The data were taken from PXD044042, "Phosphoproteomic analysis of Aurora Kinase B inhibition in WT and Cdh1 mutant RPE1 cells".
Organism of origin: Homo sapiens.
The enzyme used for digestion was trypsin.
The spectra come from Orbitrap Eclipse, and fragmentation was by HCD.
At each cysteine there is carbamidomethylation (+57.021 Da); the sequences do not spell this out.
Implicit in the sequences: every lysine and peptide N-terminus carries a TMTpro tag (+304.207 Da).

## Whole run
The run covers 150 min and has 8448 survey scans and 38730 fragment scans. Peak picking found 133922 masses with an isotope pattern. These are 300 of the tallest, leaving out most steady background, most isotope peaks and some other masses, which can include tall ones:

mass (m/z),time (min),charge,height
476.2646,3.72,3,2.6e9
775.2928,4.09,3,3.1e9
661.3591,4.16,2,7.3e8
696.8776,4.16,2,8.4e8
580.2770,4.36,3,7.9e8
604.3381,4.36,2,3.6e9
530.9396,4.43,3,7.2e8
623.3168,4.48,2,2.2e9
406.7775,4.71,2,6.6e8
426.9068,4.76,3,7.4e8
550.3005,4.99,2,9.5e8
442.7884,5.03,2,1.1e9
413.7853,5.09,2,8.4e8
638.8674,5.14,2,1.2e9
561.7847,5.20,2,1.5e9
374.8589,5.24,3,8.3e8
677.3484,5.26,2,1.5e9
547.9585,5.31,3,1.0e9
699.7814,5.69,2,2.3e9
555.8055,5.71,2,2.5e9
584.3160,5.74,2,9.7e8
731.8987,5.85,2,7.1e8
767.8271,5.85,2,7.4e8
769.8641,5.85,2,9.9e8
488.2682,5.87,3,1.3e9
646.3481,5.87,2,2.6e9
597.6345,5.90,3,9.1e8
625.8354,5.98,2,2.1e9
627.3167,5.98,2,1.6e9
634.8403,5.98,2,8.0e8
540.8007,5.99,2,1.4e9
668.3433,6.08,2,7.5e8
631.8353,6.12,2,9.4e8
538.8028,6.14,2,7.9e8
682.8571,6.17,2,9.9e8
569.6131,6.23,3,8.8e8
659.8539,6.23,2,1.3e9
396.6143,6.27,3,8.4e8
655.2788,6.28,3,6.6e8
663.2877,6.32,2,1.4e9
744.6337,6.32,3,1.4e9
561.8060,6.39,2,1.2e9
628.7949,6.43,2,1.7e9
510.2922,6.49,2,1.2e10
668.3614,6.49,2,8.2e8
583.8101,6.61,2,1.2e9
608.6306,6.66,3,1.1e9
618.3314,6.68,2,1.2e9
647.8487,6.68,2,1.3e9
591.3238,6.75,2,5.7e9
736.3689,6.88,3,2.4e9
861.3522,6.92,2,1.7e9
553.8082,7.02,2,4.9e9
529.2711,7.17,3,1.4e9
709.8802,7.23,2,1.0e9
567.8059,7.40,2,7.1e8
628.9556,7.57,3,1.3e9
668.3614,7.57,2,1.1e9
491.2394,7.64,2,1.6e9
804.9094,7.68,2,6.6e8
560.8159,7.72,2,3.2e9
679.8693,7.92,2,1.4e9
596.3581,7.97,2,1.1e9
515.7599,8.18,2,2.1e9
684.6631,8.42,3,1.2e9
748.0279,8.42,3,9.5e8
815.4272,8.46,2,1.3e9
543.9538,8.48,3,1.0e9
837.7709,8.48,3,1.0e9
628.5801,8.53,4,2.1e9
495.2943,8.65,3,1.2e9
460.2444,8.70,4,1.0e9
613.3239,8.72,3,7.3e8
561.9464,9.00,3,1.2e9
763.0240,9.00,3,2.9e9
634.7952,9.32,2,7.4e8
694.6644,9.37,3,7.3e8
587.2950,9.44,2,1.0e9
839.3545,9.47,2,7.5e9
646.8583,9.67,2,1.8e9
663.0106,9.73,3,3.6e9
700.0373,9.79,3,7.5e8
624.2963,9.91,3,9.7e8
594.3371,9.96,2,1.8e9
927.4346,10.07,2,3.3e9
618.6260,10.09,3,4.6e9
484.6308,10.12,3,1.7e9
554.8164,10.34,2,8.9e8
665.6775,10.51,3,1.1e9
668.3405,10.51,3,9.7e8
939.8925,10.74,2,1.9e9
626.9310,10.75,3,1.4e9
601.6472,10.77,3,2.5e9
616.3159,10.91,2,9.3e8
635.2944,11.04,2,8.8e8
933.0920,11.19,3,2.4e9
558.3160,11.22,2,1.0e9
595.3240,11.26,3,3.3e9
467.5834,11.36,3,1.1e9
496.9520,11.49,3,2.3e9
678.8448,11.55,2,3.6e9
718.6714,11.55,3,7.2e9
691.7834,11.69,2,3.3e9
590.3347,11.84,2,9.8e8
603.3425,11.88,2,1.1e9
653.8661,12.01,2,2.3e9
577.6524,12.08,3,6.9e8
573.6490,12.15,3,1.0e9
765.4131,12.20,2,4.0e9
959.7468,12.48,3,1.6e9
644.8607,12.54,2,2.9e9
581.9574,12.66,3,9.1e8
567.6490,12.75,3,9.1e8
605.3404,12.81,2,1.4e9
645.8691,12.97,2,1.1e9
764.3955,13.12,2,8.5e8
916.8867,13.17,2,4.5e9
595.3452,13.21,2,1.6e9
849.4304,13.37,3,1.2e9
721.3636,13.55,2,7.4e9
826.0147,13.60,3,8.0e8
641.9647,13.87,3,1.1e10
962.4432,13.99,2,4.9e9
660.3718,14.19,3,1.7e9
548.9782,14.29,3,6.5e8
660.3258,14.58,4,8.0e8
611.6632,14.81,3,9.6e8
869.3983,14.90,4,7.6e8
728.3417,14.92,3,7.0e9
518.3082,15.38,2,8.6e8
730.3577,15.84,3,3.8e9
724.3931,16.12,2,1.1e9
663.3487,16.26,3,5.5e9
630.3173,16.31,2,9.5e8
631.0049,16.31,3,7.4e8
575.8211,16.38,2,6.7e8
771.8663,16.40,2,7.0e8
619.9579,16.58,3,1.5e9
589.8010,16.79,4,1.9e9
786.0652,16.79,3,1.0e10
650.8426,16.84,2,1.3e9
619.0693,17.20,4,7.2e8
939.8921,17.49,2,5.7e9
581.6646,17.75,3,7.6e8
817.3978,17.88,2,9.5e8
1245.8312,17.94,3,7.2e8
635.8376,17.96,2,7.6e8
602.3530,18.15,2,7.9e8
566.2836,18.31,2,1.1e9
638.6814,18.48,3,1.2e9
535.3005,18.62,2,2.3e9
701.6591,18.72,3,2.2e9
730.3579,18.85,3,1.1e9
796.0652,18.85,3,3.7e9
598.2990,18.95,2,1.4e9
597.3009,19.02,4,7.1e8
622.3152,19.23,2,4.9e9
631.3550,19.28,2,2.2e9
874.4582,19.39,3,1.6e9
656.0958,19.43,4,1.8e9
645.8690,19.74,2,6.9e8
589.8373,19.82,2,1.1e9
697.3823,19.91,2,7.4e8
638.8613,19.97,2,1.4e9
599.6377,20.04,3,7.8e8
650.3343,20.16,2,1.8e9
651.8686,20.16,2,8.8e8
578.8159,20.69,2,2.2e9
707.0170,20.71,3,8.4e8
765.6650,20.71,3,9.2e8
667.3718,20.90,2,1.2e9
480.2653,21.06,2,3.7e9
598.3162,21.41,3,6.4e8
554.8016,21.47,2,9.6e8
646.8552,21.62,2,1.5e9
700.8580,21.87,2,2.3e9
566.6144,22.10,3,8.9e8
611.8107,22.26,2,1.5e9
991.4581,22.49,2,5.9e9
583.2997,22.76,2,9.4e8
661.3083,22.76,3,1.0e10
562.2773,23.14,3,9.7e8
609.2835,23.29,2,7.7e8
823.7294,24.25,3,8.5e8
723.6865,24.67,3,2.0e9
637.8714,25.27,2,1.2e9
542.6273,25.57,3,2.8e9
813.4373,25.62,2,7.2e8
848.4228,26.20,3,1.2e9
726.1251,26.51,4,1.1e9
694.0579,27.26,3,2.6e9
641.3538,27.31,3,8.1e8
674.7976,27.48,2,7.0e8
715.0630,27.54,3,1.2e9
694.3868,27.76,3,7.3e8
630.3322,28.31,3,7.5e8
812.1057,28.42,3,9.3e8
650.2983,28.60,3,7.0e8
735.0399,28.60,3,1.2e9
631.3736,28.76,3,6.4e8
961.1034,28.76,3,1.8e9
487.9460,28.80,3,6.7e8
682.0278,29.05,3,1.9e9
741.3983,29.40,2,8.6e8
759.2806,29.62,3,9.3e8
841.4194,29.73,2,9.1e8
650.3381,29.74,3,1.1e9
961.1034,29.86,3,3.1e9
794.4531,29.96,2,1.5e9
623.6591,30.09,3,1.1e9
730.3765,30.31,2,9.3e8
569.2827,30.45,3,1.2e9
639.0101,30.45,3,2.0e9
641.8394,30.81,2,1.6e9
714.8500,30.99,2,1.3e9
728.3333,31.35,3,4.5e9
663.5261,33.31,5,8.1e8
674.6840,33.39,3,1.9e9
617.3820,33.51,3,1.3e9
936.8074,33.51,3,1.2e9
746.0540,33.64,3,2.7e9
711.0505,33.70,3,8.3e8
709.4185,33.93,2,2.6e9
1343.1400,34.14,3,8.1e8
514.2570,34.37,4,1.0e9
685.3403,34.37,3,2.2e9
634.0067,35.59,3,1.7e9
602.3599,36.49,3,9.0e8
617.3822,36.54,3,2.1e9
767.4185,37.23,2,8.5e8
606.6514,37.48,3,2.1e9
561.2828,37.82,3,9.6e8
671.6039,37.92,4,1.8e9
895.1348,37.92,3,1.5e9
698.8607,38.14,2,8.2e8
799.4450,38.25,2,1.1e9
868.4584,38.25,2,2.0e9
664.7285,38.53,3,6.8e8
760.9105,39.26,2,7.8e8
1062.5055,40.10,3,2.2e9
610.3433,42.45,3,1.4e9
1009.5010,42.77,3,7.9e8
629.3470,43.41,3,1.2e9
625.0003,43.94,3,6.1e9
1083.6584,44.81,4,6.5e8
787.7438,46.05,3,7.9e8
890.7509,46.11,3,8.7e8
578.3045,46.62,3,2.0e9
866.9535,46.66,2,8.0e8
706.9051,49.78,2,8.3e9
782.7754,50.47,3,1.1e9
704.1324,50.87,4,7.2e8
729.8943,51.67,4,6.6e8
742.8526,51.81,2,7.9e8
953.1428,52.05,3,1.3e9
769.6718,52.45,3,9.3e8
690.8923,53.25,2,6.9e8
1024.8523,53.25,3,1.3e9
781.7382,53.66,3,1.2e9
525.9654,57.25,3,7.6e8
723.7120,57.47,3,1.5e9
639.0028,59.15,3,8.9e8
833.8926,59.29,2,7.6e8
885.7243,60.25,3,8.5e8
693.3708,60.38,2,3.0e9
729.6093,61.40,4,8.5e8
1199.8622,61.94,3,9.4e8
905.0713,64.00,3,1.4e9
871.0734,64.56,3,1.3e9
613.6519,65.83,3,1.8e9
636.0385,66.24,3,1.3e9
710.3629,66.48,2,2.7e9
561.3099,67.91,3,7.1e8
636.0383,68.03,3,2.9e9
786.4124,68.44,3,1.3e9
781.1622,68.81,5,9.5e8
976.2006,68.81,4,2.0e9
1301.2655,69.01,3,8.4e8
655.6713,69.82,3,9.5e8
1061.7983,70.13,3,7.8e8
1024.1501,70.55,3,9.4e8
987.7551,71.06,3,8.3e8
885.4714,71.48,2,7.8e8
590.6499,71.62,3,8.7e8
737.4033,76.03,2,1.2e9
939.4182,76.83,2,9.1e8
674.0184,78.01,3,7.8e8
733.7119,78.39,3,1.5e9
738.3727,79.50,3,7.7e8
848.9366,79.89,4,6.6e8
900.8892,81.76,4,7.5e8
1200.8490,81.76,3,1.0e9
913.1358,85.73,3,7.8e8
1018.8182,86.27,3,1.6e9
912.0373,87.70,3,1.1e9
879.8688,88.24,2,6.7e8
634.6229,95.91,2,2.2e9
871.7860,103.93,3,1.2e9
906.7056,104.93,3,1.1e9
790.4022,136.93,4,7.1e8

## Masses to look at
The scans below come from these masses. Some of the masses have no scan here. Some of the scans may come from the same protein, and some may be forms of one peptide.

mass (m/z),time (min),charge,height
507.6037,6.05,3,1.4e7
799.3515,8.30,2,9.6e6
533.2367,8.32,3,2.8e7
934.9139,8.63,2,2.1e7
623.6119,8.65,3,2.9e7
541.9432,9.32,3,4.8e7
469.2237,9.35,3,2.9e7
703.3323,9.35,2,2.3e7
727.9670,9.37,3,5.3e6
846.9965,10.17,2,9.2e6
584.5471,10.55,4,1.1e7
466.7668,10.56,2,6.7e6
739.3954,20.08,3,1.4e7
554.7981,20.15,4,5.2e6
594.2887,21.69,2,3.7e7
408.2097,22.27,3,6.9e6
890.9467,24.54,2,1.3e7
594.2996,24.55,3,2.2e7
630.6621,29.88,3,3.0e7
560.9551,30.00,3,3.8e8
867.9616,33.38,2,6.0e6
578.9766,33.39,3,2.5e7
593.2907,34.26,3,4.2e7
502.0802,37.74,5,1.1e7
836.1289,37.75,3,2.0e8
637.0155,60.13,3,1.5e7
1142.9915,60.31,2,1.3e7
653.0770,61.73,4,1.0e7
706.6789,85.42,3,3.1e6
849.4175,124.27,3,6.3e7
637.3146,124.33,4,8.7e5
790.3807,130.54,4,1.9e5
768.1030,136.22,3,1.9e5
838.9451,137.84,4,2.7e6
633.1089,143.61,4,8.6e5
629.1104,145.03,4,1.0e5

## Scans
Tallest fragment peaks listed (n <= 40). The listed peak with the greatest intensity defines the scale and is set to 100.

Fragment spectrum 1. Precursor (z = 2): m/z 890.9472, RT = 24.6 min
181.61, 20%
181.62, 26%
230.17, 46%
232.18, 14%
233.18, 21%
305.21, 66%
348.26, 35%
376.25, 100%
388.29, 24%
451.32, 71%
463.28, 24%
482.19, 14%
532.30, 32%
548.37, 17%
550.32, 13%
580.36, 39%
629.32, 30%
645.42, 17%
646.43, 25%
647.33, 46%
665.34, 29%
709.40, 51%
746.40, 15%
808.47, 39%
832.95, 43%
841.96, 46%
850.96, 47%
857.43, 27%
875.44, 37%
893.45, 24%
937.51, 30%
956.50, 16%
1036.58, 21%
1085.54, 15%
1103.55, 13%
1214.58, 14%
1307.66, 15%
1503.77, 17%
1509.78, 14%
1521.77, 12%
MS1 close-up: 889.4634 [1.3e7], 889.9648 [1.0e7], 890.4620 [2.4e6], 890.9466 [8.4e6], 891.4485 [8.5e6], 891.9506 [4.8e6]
Interpreted peaks: cleaved tag 305.21; a1 348.26; b1 376.25; y1 451.32; b2 463.28; b3-H3PO4 532.30; y2 580.36; b4-H3PO4 647.33; y3 709.40; b5-H3PO4 746.40; y4 808.47; parent-H3PO4^2 841.96; b6-H3PO4 875.44; y5 937.51; y6 1036.58; b8-H3PO4 1103.55; y9-H3PO4 1307.66
Best hit: ASS[+79.9663]DVEVEEK
Assignment confidence: 99%

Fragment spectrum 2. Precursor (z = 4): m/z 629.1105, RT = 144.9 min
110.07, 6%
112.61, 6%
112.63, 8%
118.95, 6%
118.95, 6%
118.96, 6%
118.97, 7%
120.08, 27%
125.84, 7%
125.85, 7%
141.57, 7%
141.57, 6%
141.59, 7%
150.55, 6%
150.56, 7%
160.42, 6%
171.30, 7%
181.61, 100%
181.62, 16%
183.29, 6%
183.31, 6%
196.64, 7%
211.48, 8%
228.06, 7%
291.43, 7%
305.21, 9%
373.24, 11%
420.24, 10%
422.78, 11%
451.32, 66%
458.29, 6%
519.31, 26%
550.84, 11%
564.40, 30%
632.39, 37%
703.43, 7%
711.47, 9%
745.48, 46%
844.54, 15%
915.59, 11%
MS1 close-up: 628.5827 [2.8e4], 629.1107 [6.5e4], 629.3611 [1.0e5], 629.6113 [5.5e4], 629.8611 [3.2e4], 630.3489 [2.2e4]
Interpreted peaks: Imm-F 120.08; cleaved tag 305.21; b1 420.24; y1 451.32; b2 519.31; y2 564.40; b3 632.39; y3 711.47; b4 745.48; b5 844.54; b6 915.59
Best hit: DVLLVAQGEMALEEFLK
Assignment confidence: 99%

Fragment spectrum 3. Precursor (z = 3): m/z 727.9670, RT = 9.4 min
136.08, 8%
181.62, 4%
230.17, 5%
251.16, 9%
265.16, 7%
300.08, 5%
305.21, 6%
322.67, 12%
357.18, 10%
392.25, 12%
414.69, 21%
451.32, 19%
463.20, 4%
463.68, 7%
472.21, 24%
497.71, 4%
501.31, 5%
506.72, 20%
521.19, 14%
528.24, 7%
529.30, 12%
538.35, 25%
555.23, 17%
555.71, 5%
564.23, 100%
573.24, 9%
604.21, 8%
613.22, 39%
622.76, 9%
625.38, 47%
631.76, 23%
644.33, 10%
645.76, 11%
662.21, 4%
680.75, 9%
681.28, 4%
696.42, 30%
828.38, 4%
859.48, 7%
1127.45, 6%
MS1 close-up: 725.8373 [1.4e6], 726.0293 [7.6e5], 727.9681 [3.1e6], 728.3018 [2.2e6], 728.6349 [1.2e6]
Interpreted peaks: Imm-Y 136.08; b2^2 265.16; cleaved tag 305.21; b3^2 322.67; b4-H3PO4^2 357.18; b1 392.25; b5-H3PO4^2 414.69; y1 451.32; b5^2 463.68; b6-H3PO4^2 472.21; a2 501.31; b6^2 521.19; b2 529.30; y2 538.35; b7-H3PO4^2 555.71; b8-H3PO4^2 613.22; y3 625.38; b3 644.33; b8^2 662.21; y4 696.42; b5-H3PO4 828.38; y5 859.48
Best hit: SHDS[+79.9663]DDS[+79.9663]DYASSK
Assignment confidence: 99%

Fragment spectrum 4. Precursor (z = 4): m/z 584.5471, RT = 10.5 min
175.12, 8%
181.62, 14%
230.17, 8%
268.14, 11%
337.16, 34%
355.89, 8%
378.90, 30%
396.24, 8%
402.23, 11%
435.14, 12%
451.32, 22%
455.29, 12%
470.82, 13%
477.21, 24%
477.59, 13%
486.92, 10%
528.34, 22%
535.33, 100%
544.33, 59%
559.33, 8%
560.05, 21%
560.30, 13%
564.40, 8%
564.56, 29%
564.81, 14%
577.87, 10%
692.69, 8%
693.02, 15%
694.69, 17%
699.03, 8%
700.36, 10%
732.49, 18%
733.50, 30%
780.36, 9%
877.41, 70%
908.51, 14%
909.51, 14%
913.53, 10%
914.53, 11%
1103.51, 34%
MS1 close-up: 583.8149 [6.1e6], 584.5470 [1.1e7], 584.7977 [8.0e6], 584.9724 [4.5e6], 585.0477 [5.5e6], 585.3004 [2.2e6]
Interpreted peaks: no assignments
Best hit: no peptide assigned

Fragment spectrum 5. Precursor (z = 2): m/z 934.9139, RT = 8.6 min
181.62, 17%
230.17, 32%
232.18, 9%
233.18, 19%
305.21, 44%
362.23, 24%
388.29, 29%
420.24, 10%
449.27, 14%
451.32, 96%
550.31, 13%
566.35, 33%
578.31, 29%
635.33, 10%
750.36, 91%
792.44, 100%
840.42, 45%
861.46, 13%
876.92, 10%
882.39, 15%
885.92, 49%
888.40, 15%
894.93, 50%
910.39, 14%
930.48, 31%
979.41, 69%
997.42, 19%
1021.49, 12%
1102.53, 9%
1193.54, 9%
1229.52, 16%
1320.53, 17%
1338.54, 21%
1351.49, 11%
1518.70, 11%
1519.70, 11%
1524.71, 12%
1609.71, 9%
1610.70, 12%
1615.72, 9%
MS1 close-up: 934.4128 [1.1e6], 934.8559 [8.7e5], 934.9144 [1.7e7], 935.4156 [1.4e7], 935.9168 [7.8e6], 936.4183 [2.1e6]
Interpreted peaks: cleaved tag 305.21; b1 362.23; b2 449.27; y1 451.32; a3 550.31; y2 566.35; b3 578.31; b4 635.33; b5 750.36; y4 792.44; y5-H3PO4 861.46; a6 882.39; parent-H3PO4^2 885.92; b6 910.39; b7-H3PO4 979.41; y6-H3PO4 1021.49; y8-H3PO4 1193.54; b10-H3PO4 1320.53
Best hit: GSEGDCS[+79.9663]PEDK
Assignment confidence: 99%

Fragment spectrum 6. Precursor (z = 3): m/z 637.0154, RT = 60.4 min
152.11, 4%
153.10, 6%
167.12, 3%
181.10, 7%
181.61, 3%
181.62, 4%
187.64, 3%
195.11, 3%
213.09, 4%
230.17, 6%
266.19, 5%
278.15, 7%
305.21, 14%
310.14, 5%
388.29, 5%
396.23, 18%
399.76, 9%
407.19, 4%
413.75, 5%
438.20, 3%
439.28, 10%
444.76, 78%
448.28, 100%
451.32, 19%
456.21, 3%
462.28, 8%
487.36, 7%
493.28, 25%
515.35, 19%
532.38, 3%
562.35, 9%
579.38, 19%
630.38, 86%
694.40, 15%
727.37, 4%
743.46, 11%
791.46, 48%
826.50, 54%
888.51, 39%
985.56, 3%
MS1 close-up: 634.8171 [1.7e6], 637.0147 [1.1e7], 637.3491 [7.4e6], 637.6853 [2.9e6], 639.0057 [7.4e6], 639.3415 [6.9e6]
Interpreted peaks: int PP-CO 167.12; int PP 195.11; int PD 213.09; cleaved tag 305.21; int PPD 310.14; y4^2 396.23; int PPPD 407.19; int PPDQ 438.20; y5^2 444.76; y1 451.32; a2 487.36; y6^2 493.28; b2 515.35; y2-NH3 562.35; y2 579.38; b3 630.38; y3 694.40; b4 743.46; y4 791.46; b5-H3PO4 826.50; y5 888.51; y6 985.56
Best hit: PLDIT[+79.9663]PPPDQK
Assignment confidence: 99%

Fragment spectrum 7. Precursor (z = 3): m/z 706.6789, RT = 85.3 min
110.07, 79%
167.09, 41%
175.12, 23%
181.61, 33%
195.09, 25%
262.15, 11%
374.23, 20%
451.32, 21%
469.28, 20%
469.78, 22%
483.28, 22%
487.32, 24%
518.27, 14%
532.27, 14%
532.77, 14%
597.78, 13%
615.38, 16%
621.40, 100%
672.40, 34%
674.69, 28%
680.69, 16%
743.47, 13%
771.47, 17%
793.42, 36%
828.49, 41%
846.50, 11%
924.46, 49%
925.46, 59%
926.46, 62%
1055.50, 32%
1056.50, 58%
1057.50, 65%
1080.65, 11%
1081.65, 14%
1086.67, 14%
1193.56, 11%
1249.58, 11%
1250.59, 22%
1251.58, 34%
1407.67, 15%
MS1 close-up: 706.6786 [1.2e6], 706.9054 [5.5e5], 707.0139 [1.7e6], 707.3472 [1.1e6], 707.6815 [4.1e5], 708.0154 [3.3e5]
Interpreted peaks: Imm-H 110.07; int GH-CO 167.09; y1 175.12; int GH 195.09; y2 262.15; b7-H3PO4^2 483.28; b2-H3PO4 487.32; b7^2 532.27; b7^2+i 532.77; b8^2 597.78; b3-H3PO4 615.38; b4-H3PO4 672.40; b5-H3PO4 771.47; y7 793.42; b6-H3PO4 828.49; y8 924.46; b6 926.46; y9 1055.50; y11 1249.58
Best hit: S[+79.9663]IQGVGHMMSTMVLSR
Assignment confidence: 99%

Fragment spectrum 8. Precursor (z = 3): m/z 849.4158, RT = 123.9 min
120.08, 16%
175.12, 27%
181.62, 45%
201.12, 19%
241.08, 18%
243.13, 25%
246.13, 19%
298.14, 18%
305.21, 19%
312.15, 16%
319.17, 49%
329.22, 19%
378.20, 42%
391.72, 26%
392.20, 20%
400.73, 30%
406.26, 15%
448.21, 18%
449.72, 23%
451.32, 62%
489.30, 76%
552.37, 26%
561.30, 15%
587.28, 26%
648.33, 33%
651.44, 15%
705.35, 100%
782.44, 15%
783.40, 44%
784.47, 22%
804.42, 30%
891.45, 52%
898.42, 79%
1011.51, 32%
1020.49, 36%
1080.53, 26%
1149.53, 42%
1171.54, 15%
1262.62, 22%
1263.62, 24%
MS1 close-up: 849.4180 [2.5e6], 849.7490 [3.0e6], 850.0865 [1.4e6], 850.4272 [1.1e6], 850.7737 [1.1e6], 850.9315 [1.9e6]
Interpreted peaks: y1 175.12; int SL 201.12; int LE 243.13; cleaved tag 305.21; int PVD 312.15; y3 319.17; b1 406.26; y4 448.21; b2-H3PO4 489.30; y5 561.30; b2 587.28; y6 648.33; y7 705.35; b4 783.40; y8 804.42; y9 891.45; b5 898.42; b6 1011.51; y10 1020.49; y11 1149.53; b7 1171.54; y12 1262.62; y12+i 1263.62
Best hit: TT[+79.9663]PVDLCLLEESVGSLEGSR
Assignment confidence: 98%

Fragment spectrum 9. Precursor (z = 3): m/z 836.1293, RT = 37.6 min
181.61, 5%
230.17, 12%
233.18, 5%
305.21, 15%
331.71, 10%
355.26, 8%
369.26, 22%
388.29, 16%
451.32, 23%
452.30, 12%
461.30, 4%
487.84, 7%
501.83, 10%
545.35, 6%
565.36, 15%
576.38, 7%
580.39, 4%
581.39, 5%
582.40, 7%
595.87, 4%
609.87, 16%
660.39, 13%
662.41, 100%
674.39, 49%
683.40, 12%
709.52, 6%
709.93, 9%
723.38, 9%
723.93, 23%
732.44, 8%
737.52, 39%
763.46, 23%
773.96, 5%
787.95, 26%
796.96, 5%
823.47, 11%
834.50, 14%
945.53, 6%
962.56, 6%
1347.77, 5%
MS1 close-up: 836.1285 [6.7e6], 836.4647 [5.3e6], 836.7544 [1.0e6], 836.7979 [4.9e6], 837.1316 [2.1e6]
Interpreted peaks: cleaved tag 305.21; y3^2 331.71; b1^2 369.26; y1 451.32; b3-H3PO4^2 452.30; b4-H3PO4^2 501.83; b5-H3PO4^2 545.35; y2 565.36; b6-H3PO4^2 609.87; y3 662.41; b7-H3PO4^2 674.39; a1 709.52; b7^2 723.38; b8-H3PO4^2 723.93; b1 737.52; y4 763.46; b9-H3PO4^2 787.95; b10-H3PO4^2 823.47; y5 834.50; y6-NH3 945.53; y6 962.56; b7-H3PO4 1347.77
Best hit: KPS[+79.9663]VSEEVQATPNK
Assignment confidence: 90%
Also possible: KPSVS[+79.9663]EEVQATPNK (confidence 5%)
These differ only in where the modification sits.

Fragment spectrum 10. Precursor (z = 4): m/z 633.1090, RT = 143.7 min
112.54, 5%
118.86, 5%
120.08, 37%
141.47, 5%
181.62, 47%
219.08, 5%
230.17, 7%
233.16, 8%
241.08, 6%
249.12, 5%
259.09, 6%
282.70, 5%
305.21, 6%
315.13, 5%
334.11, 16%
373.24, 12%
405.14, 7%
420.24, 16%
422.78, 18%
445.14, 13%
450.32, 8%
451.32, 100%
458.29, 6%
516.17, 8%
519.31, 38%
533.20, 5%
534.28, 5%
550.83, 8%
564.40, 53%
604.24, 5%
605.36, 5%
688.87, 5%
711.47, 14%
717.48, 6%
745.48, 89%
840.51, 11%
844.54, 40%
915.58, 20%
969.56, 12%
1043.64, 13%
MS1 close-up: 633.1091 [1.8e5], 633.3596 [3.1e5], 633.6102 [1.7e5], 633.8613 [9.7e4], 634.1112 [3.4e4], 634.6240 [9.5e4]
Compared with scan 2, this peptide measures about 15.99 Da heavier. The peaks in common include scan 2's b1, b2, b4, b5, b6, y1, y2 and y3.
Interpreted peaks: Imm-F 120.08; int M[+15.9949]A 219.08; int EE-H2O 241.08; int EE 259.09; y2^2 282.70; cleaved tag 305.21; int QGE 315.13; int GEM[+15.9949] 334.11; int GEM[+15.9949]A 405.14; b1 420.24; y1 451.32; b2 519.31; y2 564.40; y3 711.47; a4 717.48; b4 745.48; y4 840.51; b5 844.54; b6 915.58; y5 969.56; b7 1043.64
Best hit: DVLLVAQGEM[+15.9949]ALEEFLK
Assignment confidence: 99%

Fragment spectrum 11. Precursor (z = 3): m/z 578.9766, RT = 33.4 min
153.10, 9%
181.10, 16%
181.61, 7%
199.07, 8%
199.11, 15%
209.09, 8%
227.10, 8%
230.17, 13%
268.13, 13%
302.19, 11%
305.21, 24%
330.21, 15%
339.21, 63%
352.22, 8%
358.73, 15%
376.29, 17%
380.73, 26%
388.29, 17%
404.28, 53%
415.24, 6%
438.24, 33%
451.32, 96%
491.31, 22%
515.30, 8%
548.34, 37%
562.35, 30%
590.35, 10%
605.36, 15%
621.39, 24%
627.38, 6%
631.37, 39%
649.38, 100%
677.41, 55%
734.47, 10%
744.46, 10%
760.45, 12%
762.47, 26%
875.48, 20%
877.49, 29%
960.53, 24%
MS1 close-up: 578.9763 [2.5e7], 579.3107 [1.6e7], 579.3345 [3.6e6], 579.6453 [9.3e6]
Interpreted peaks: int PE-CO 199.11; int PE-H2O 209.09; int PE 227.10; cleaved tag 305.21; y3-H2O^2 330.21; y3^2 339.21; a1 376.29; y4-H3PO4^2 380.73; b1 404.28; y5-H3PO4^2 438.24; y1 451.32; b2 491.31; b3 548.34; y2-H2O 562.35; a4 621.39; b4-H2O 631.37; b4 649.38; y3 677.41; a5 734.47; b5-H2O 744.46; y4-H3PO4 760.45; b5 762.47; y5-H3PO4 875.48; b6 877.49; b7-H3PO4 960.53
Best hit: VSGTLDT[+79.9663]PEK
Assignment confidence: 99%

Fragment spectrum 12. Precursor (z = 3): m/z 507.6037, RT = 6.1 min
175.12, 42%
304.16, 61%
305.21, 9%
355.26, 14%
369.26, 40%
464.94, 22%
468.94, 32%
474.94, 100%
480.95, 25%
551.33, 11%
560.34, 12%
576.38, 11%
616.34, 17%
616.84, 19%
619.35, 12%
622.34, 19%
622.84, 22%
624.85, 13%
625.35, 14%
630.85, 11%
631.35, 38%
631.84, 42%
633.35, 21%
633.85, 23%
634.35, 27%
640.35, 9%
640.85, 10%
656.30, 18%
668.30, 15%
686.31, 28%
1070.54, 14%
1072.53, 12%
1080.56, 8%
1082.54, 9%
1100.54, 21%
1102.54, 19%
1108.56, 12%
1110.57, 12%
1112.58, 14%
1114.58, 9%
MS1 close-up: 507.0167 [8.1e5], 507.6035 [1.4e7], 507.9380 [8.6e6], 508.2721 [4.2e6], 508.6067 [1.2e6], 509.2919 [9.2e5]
Interpreted peaks: y1 175.12; y2 304.16; cleaved tag 305.21; b1^2 369.26; parent-H3PO4^3 474.94; b5-H3PO4^2 560.34; b6-H3PO4^2 624.85; b6-H3PO4^2+i 625.35; y6-H3PO4 686.31
Best hit: KPSS[+79.9663]EER
Assignment confidence: 60%
Also possible: KPS[+79.9663]SEER (confidence 35%)
These differ only in where the modification sits.

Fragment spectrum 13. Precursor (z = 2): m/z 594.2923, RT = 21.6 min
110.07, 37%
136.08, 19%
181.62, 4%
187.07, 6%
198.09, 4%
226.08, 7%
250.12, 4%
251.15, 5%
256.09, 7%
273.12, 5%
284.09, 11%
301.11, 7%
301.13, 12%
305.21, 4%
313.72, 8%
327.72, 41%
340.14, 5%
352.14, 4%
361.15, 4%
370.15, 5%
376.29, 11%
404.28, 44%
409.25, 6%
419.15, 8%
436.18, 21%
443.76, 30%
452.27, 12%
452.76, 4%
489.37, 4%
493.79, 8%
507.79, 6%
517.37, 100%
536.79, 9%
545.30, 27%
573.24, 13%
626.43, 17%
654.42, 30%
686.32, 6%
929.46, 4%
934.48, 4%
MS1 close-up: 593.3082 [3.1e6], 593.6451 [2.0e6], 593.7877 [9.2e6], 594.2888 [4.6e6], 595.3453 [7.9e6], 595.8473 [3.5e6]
Interpreted peaks: Imm-H 110.07; Imm-Y 136.08; y2-NH3 187.07; int LH 251.15; y3-H3PO4 273.12; int HY 301.13; cleaved tag 305.21; a1 376.29; b1 404.28; b4^2 409.25; y4-H3PO4 436.18; b5-H3PO4^2 443.76; a2 489.37; b6-H3PO4^2 507.79; b2 517.37; parent-H3PO4^2 545.30; y5-H3PO4 573.24; a3 626.43; b3 654.42; y6-H3PO4 686.32
Best hit: VLHYS[+79.9663]QG
Assignment confidence: 99%

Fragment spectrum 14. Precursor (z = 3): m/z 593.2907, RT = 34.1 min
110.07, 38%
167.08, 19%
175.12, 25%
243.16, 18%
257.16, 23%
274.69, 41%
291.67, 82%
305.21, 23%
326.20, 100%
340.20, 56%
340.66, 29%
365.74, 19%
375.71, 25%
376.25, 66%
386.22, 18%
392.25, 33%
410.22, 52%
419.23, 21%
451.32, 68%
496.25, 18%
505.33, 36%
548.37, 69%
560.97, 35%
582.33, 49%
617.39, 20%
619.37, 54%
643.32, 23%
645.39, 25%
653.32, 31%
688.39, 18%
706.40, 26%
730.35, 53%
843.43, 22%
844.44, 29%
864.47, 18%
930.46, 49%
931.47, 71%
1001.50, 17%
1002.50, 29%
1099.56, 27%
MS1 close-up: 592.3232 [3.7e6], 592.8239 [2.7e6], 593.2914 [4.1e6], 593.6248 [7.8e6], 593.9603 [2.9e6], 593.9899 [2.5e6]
Interpreted peaks: Imm-H 110.07; y1 175.12; b2^2 257.16; b3-H3PO4^2 291.67; cleaved tag 305.21; b4-H3PO4^2 340.20; b3^2 340.66; b5-H3PO4^2 375.71; b1 376.25; b6-H3PO4^2 419.23; y4 496.25; b3-H3PO4 582.33; y5 643.32; y6 730.35; y7 843.43; y8 930.46; y9 1001.50
Best hit: AHS[+79.9663]PASLSFASYR
Assignment confidence: 99%

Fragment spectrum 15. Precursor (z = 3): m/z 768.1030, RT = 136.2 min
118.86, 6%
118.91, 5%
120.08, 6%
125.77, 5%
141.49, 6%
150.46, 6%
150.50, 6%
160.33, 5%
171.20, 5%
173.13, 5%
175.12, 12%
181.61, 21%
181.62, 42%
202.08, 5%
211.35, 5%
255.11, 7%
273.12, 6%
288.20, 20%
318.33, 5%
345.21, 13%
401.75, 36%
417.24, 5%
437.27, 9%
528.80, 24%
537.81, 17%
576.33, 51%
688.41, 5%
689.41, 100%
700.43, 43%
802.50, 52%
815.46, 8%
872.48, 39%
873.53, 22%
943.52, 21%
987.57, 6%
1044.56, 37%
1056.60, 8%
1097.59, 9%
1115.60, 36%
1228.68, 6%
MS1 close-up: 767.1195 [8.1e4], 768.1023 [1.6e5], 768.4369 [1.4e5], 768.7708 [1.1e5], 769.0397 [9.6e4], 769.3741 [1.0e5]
Interpreted peaks: y1 175.12; int NS 202.08; int ANS-H2O 255.11; int ANS 273.12; y2 288.20; y3 417.24; b3 576.33; b4 689.41; y6 700.43; b5 802.50; y7 815.46; y8 872.48; b6 873.53; y9 943.52; y10 1044.56; b8-H2O 1056.60; y11-H2O 1097.59; y11 1115.60; y12 1228.68
Best hit: AAELIANSLATAGDGLIELR
Assignment confidence: 99%

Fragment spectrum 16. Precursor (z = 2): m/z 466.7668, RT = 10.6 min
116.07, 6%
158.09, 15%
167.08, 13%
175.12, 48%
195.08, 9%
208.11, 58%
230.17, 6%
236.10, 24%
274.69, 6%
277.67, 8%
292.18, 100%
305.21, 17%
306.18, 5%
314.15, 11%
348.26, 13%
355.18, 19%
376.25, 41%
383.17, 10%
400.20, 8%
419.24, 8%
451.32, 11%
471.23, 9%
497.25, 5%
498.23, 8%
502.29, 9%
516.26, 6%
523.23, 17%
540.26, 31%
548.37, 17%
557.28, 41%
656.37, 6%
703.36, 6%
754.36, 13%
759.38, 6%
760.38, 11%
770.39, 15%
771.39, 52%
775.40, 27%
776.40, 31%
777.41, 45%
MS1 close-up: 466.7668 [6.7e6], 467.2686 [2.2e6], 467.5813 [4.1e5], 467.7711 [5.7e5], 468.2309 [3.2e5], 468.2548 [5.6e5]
Interpreted peaks: no assignments
Best hit: none found

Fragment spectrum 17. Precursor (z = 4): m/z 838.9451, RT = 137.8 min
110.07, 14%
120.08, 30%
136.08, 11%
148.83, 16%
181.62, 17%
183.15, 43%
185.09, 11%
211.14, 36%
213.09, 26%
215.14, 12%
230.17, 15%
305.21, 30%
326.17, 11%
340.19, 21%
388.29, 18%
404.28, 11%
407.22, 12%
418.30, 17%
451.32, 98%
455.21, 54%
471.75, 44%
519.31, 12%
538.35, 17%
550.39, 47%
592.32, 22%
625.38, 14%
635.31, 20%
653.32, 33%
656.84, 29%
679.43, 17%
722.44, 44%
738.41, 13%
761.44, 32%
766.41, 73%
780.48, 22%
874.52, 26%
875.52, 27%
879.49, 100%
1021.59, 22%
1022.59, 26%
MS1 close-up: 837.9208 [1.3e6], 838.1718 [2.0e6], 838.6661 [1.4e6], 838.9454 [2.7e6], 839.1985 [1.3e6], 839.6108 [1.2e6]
Interpreted peaks: Imm-H 110.07; cleaved tag 305.21; int PLE 340.19; y1 451.32; int PLED 455.21; y2 550.39; b3-H2O 635.31; b3 653.32; y3 679.43; a4 738.41; b4 766.41; y4 780.48; b5 879.49
Best hit: CTSLLPLEDVVSVVTHEDCITEVK selected as M+1
Assignment confidence: 90%

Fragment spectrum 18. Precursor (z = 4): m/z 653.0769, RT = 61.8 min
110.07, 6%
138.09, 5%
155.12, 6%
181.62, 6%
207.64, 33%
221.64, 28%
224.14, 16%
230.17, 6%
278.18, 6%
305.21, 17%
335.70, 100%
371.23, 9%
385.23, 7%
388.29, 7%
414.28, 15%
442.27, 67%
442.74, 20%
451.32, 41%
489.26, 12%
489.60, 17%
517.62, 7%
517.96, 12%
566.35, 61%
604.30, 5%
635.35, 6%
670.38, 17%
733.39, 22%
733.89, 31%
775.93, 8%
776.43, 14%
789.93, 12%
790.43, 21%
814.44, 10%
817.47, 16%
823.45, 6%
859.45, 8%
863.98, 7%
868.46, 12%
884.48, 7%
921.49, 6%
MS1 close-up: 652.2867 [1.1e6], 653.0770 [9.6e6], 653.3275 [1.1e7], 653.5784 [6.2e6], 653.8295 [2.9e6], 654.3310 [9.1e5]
Interpreted peaks: Imm-H 110.07; b1^2 221.64; b2^2 278.18; cleaved tag 305.21; b3^2 335.70; b4^2 385.23; a1 414.28; b1 442.27; b5^2 442.74; y1 451.32; y2 566.35; b3 670.38; b10-H3PO4^2 733.39; b10-H3PO4^2+i 733.89; b11-H3PO4^2 789.93; b11-H3PO4^2+i 790.43; b5 884.48
Best hit: HLDVDLDRQS[+79.9663]LS[+79.9663]SIDK
Assignment confidence: 50%
Also possible: HLDVDLDRQS[+79.9663]LSS[+79.9663]IDK (confidence 45%)
These differ only in where the modification sits.

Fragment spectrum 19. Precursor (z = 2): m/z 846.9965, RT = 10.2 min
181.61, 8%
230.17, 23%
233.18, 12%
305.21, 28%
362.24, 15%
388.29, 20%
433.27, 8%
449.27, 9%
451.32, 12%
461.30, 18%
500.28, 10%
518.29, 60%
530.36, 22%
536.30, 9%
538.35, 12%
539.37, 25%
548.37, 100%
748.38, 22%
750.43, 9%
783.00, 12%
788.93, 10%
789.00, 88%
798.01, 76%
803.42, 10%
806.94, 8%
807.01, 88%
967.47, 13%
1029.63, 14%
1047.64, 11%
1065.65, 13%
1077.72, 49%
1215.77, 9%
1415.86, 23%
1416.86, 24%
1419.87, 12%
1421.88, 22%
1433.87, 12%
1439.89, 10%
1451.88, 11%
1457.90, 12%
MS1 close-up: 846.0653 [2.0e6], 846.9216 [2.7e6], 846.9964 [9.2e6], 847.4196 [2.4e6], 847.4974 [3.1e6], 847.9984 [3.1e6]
Interpreted peaks: cleaved tag 305.21; b1 362.24; b2 449.27; y1 451.32; b3-H3PO4 518.29; y2-H2O 530.36; y4^2 539.37; y2 548.37; parent-H3PO4^2 798.01; b5-H3PO4 1047.64; y4 1077.72
Best hit: GSS[+79.9663]PKPK
Assignment confidence: 99%

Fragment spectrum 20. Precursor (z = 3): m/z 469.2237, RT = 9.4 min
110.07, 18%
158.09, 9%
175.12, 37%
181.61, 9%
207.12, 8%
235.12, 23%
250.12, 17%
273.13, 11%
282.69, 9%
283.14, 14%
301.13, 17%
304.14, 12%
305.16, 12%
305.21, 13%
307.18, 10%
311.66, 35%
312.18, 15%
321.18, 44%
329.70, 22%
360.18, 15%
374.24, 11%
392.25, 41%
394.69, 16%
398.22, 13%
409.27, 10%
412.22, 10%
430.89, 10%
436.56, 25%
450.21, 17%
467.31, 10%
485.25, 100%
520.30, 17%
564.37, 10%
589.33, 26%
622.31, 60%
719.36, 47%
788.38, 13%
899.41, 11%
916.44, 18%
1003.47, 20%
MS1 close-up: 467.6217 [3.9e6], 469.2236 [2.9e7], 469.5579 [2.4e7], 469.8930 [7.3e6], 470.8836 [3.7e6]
Interpreted peaks: Imm-H 110.07; y1-NH3 158.09; y1 175.12; int PH-CO 207.12; int PH 235.12; int HY-CO 273.13; int HY 301.13; y2-NH3 305.16; cleaved tag 305.21; y4^2 311.66; y5^2 360.18; b1 392.25; y6-H3PO4^2 394.69; b5-H3PO4^2 412.22; parent-H3PO4^3 436.56; y3 485.25; b2 520.30; b3-H3PO4 589.33; y4 622.31; y5 719.36; y6-H3PO4 788.38; y7-H3PO4 916.44
Best hit: SQS[+79.9663]PHYFR
Assignment confidence: 99%

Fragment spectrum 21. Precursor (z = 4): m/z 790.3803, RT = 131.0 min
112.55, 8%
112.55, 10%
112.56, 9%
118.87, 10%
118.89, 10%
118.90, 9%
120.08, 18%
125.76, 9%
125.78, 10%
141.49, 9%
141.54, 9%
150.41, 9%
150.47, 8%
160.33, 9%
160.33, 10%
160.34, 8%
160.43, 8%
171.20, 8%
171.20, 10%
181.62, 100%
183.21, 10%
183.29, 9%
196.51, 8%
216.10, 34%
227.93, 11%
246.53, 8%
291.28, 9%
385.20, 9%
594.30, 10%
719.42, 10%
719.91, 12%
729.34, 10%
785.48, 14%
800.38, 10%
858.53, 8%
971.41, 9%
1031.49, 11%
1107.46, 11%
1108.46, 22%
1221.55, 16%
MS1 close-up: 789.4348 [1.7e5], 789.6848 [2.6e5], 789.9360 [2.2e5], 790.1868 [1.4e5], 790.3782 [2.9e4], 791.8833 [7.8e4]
Interpreted peaks: no assignments
Best hit: no reliable match

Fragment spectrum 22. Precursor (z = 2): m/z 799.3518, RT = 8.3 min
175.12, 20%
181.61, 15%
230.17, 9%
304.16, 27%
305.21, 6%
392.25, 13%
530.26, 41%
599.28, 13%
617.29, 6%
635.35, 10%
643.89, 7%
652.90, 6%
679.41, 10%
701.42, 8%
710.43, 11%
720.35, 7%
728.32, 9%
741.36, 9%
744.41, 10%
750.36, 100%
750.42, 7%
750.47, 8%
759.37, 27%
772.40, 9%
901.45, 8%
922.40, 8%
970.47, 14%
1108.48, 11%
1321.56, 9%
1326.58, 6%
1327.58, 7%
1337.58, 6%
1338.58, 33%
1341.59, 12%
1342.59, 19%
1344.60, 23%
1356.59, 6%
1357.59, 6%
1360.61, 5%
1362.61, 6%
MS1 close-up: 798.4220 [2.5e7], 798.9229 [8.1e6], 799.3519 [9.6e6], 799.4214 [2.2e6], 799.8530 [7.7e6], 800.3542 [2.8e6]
Interpreted peaks: y1 175.12; y2 304.16; cleaved tag 305.21; b1 392.25; y4 530.26; y5-H3PO4 599.28; b3 635.35; y6-H3PO4 728.32; a4 744.41; parent-H3PO4^2 750.36; b4 772.40; b5 901.45; y8-H3PO4 922.40; b6-H3PO4 970.47; y9-H3PO4 1108.48
Best hit: SWGHES[+79.9663]PEER
Assignment confidence: 99%

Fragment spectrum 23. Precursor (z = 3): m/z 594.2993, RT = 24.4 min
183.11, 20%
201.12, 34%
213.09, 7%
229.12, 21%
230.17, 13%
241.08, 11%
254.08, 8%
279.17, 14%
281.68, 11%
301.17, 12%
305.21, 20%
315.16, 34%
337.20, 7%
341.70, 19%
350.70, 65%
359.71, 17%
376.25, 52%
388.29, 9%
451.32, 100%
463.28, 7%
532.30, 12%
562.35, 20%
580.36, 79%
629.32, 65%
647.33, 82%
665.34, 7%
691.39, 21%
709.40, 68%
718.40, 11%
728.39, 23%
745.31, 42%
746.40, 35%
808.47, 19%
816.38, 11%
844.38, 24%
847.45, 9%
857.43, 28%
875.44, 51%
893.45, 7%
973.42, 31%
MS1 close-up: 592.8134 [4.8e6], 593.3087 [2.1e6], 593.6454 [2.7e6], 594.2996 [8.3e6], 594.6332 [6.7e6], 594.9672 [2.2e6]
The same neutral mass as scan 1, in a different charge state and at about the same time. The peaks in common include scan 1's b1, b2, y1, y2, y3 and y4.
Interpreted peaks: int VE-CO 201.12; int VE 229.12; y2-H2O^2 281.68; cleaved tag 305.21; b1 376.25; y1 451.32; b2 463.28; b3-H3PO4 532.30; y2-H2O 562.35; y2 580.36; b4-H3PO4 647.33; y3-H2O 691.39; y3 709.40; b4 745.31; b5-H3PO4 746.40; y4 808.47; a5 816.38; b5 844.38; b6-H3PO4 875.44; b6 973.42
Best hit: ASS[+79.9663]DVEVEEK
Assignment confidence: 98%

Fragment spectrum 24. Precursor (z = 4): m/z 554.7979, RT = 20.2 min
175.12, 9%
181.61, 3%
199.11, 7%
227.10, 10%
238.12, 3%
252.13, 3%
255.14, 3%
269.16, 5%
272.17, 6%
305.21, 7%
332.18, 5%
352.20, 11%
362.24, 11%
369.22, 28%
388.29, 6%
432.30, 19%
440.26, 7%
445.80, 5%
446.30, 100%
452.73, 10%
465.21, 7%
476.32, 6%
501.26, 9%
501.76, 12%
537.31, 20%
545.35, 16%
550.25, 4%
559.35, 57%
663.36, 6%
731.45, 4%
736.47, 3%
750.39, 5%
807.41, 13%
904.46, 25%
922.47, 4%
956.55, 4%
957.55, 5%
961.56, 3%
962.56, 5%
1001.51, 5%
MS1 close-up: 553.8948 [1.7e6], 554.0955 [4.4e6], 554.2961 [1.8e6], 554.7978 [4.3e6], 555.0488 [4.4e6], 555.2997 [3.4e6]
Interpreted peaks: y1 175.12; int PE-CO 199.11; int PE 227.10; int PPG 252.13; y2-NH3 255.14; y5^2 269.16; y2 272.17; cleaved tag 305.21; y7-H3PO4^2 332.18; y3-NH3 352.20; b1 362.24; y3 369.22; y4 440.26; b3^2 446.30; y10-H3PO4^2 452.73; y11-H3PO4^2 501.26; y5 537.31; y11^2 550.25; b5^2 559.35; y7-H3PO4 663.36; y8-H3PO4 750.39; y9-H3PO4 807.41; y10-H3PO4 904.46; y11-H3PO4 1001.51
Best hit: GPKPEPPGSGS[+79.9663]PAPPR
Assignment confidence: 98%

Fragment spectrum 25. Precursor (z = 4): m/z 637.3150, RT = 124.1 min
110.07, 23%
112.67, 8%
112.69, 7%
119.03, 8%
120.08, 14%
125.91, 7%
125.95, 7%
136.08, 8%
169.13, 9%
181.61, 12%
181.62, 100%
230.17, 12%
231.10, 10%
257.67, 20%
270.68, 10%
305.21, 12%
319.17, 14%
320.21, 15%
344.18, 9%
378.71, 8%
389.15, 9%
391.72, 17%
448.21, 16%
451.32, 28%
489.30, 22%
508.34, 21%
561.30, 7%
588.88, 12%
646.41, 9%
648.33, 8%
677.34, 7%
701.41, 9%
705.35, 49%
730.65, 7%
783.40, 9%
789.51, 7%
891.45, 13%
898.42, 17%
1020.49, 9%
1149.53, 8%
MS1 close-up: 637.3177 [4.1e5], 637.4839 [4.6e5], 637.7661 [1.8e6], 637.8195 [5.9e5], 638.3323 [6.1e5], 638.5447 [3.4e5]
Same neutral mass as scan 8, in a different charge state and at about the same time. Shared peaks include that scan's y3, y4, y5, y6, y7, y9, y10 and y11.
Interpreted peaks: cleaved tag 305.21; y3 319.17; int DLC 389.15; y4 448.21; b2-H3PO4 489.30; y5 561.30; y6 648.33; y7 705.35; b4 783.40; y9 891.45; b5 898.42; y10 1020.49; y11 1149.53
Best hit: TT[+79.9663]PVDLCLLEESVGSLEGSR
Assignment confidence: 75%
Also possible: T[+79.9663]TPVDLCLLEESVGSLEGSR (confidence 20%)
These differ only in where the modification sits.

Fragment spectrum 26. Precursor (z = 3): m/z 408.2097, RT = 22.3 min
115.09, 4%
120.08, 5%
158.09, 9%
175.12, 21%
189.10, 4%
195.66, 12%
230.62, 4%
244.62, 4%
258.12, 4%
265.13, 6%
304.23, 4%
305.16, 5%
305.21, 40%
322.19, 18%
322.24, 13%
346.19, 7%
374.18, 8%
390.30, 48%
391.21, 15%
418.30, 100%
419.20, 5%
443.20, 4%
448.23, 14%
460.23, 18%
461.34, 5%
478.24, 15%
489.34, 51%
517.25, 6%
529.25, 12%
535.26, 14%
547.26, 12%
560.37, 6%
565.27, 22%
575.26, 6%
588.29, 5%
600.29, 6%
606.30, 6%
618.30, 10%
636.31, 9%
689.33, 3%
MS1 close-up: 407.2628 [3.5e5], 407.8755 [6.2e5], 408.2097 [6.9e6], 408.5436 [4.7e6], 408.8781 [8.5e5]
Interpreted peaks: Imm-F 120.08; y1-NH3 158.09; y1 175.12; y2-NH3 305.16; cleaved tag 305.21; y2 322.19; a1 390.30; y3-H3PO4 391.21; b1 418.30; a2 461.34; y4-H3PO4 478.24; b2 489.34; b3 560.37; y5-H3PO4 565.27; y6-H3PO4 636.31
Best hit: IAASSS[+79.9663]FR
Assignment confidence: 85%
Also possible: IAASS[+79.9663]SFR (confidence 15%)
These differ only in where the modification sits.

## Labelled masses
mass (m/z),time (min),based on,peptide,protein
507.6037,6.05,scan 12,KPSS[+79.9663]EER (site uncertain),PSIP1
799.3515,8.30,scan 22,SWGHES[+79.9663]PEER,GPATCH8
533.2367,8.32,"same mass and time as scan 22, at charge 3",SWGHES[+79.9663]PEER,GPATCH8
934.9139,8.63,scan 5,GSEGDCS[+79.9663]PEDK,GPATCH8
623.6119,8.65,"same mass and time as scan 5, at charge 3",GSEGDCS[+79.9663]PEDK,GPATCH8
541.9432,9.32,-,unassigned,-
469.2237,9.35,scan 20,SQS[+79.9663]PHYFR,GPATCH8
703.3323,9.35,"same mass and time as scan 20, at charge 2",SQS[+79.9663]PHYFR,GPATCH8
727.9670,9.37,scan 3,SHDS[+79.9663]DDS[+79.9663]DYASSK,GPATCH8
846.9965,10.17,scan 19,GSS[+79.9663]PKPK,GPATCH8
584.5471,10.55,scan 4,unassigned,-
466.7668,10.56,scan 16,unassigned,-
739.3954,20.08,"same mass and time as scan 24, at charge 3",GPKPEPPGSGS[+79.9663]PAPPR,GPATCH8
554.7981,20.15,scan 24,GPKPEPPGSGS[+79.9663]PAPPR,GPATCH8
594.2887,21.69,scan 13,VLHYS[+79.9663]QG,PARP4
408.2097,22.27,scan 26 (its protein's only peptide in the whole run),IAASSS[+79.9663]FR (site uncertain),SH3GL1 (rests on one peptide)
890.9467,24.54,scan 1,ASS[+79.9663]DVEVEEK,PSIP1
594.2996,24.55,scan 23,ASS[+79.9663]DVEVEEK,PSIP1
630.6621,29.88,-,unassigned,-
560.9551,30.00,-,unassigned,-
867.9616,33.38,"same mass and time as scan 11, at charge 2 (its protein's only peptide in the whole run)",VSGTLDT[+79.9663]PEK,NIFK (rests on one peptide)
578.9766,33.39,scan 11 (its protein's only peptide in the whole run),VSGTLDT[+79.9663]PEK,NIFK (rests on one peptide)
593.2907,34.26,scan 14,AHS[+79.9663]PASLSFASYR,PARP4
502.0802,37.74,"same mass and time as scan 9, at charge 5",KPS[+79.9663]VSEEVQATPNK (site uncertain),GPATCH8
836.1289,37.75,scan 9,KPS[+79.9663]VSEEVQATPNK (site uncertain),GPATCH8
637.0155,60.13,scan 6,PLDIT[+79.9663]PPPDQK,PARP4
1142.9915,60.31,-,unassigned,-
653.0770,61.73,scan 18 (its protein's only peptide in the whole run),HLDVDLDRQS[+79.9663]LS[+79.9663]SIDK (site uncertain),ARFGEF2 (rests on one peptide)
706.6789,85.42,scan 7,S[+79.9663]IQGVGHMMSTMVLSR,ITPR3
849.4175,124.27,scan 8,TT[+79.9663]PVDLCLLEESVGSLEGSR,PARP4
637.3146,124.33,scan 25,TT[+79.9663]PVDLCLLEESVGSLEGSR (site uncertain),PARP4
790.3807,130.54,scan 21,unassigned,-
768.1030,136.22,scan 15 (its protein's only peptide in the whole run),AAELIANSLATAGDGLIELR,PHB1 (rests on one peptide)
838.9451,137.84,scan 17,CTSLLPLEDVVSVVTHEDCITEVK selected as M+1,ITPR3
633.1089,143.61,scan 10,DVLLVAQGEM[+15.9949]ALEEFLK,DYNC1H1
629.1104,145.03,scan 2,DVLLVAQGEMALEEFLK,DYNC1H1

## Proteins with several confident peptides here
- Scans 1, 12 and 23: 2 peptides of PC4 and SFRS1-interacting protein (PSIP1, O75475). These scans cover residues 104-113 and 511-517 of its 530 residues.
- Scans 3, 5, 9, 19, 20, 22 and 24: 7 peptides of G patch domain-containing protein 8 (GPATCH8, Q9UKJ3). These scans cover residues 437-443, 730-745, 908-920, 1009-1018, 1033-1040, 1075-1085 and 1105-1118 of its 1502 residues.
- Scans 6, 8, 13, 14 and 25: 4 peptides of Protein mono-ADP-ribosyltransferase PARP4 (PARP4, Q9UKK3). These scans cover residues 97-107, 1333-1345, 1493-1512 and 1718-1724 of its 1724 residues.
- Scans 7 and 17: 2 peptides of Inositol 1,4,5-trisphosphate-gated calcium channel ITPR3 (ITPR3, Q14573). These scans cover residues 916-931 and 1387-1410 of its 2671 residues.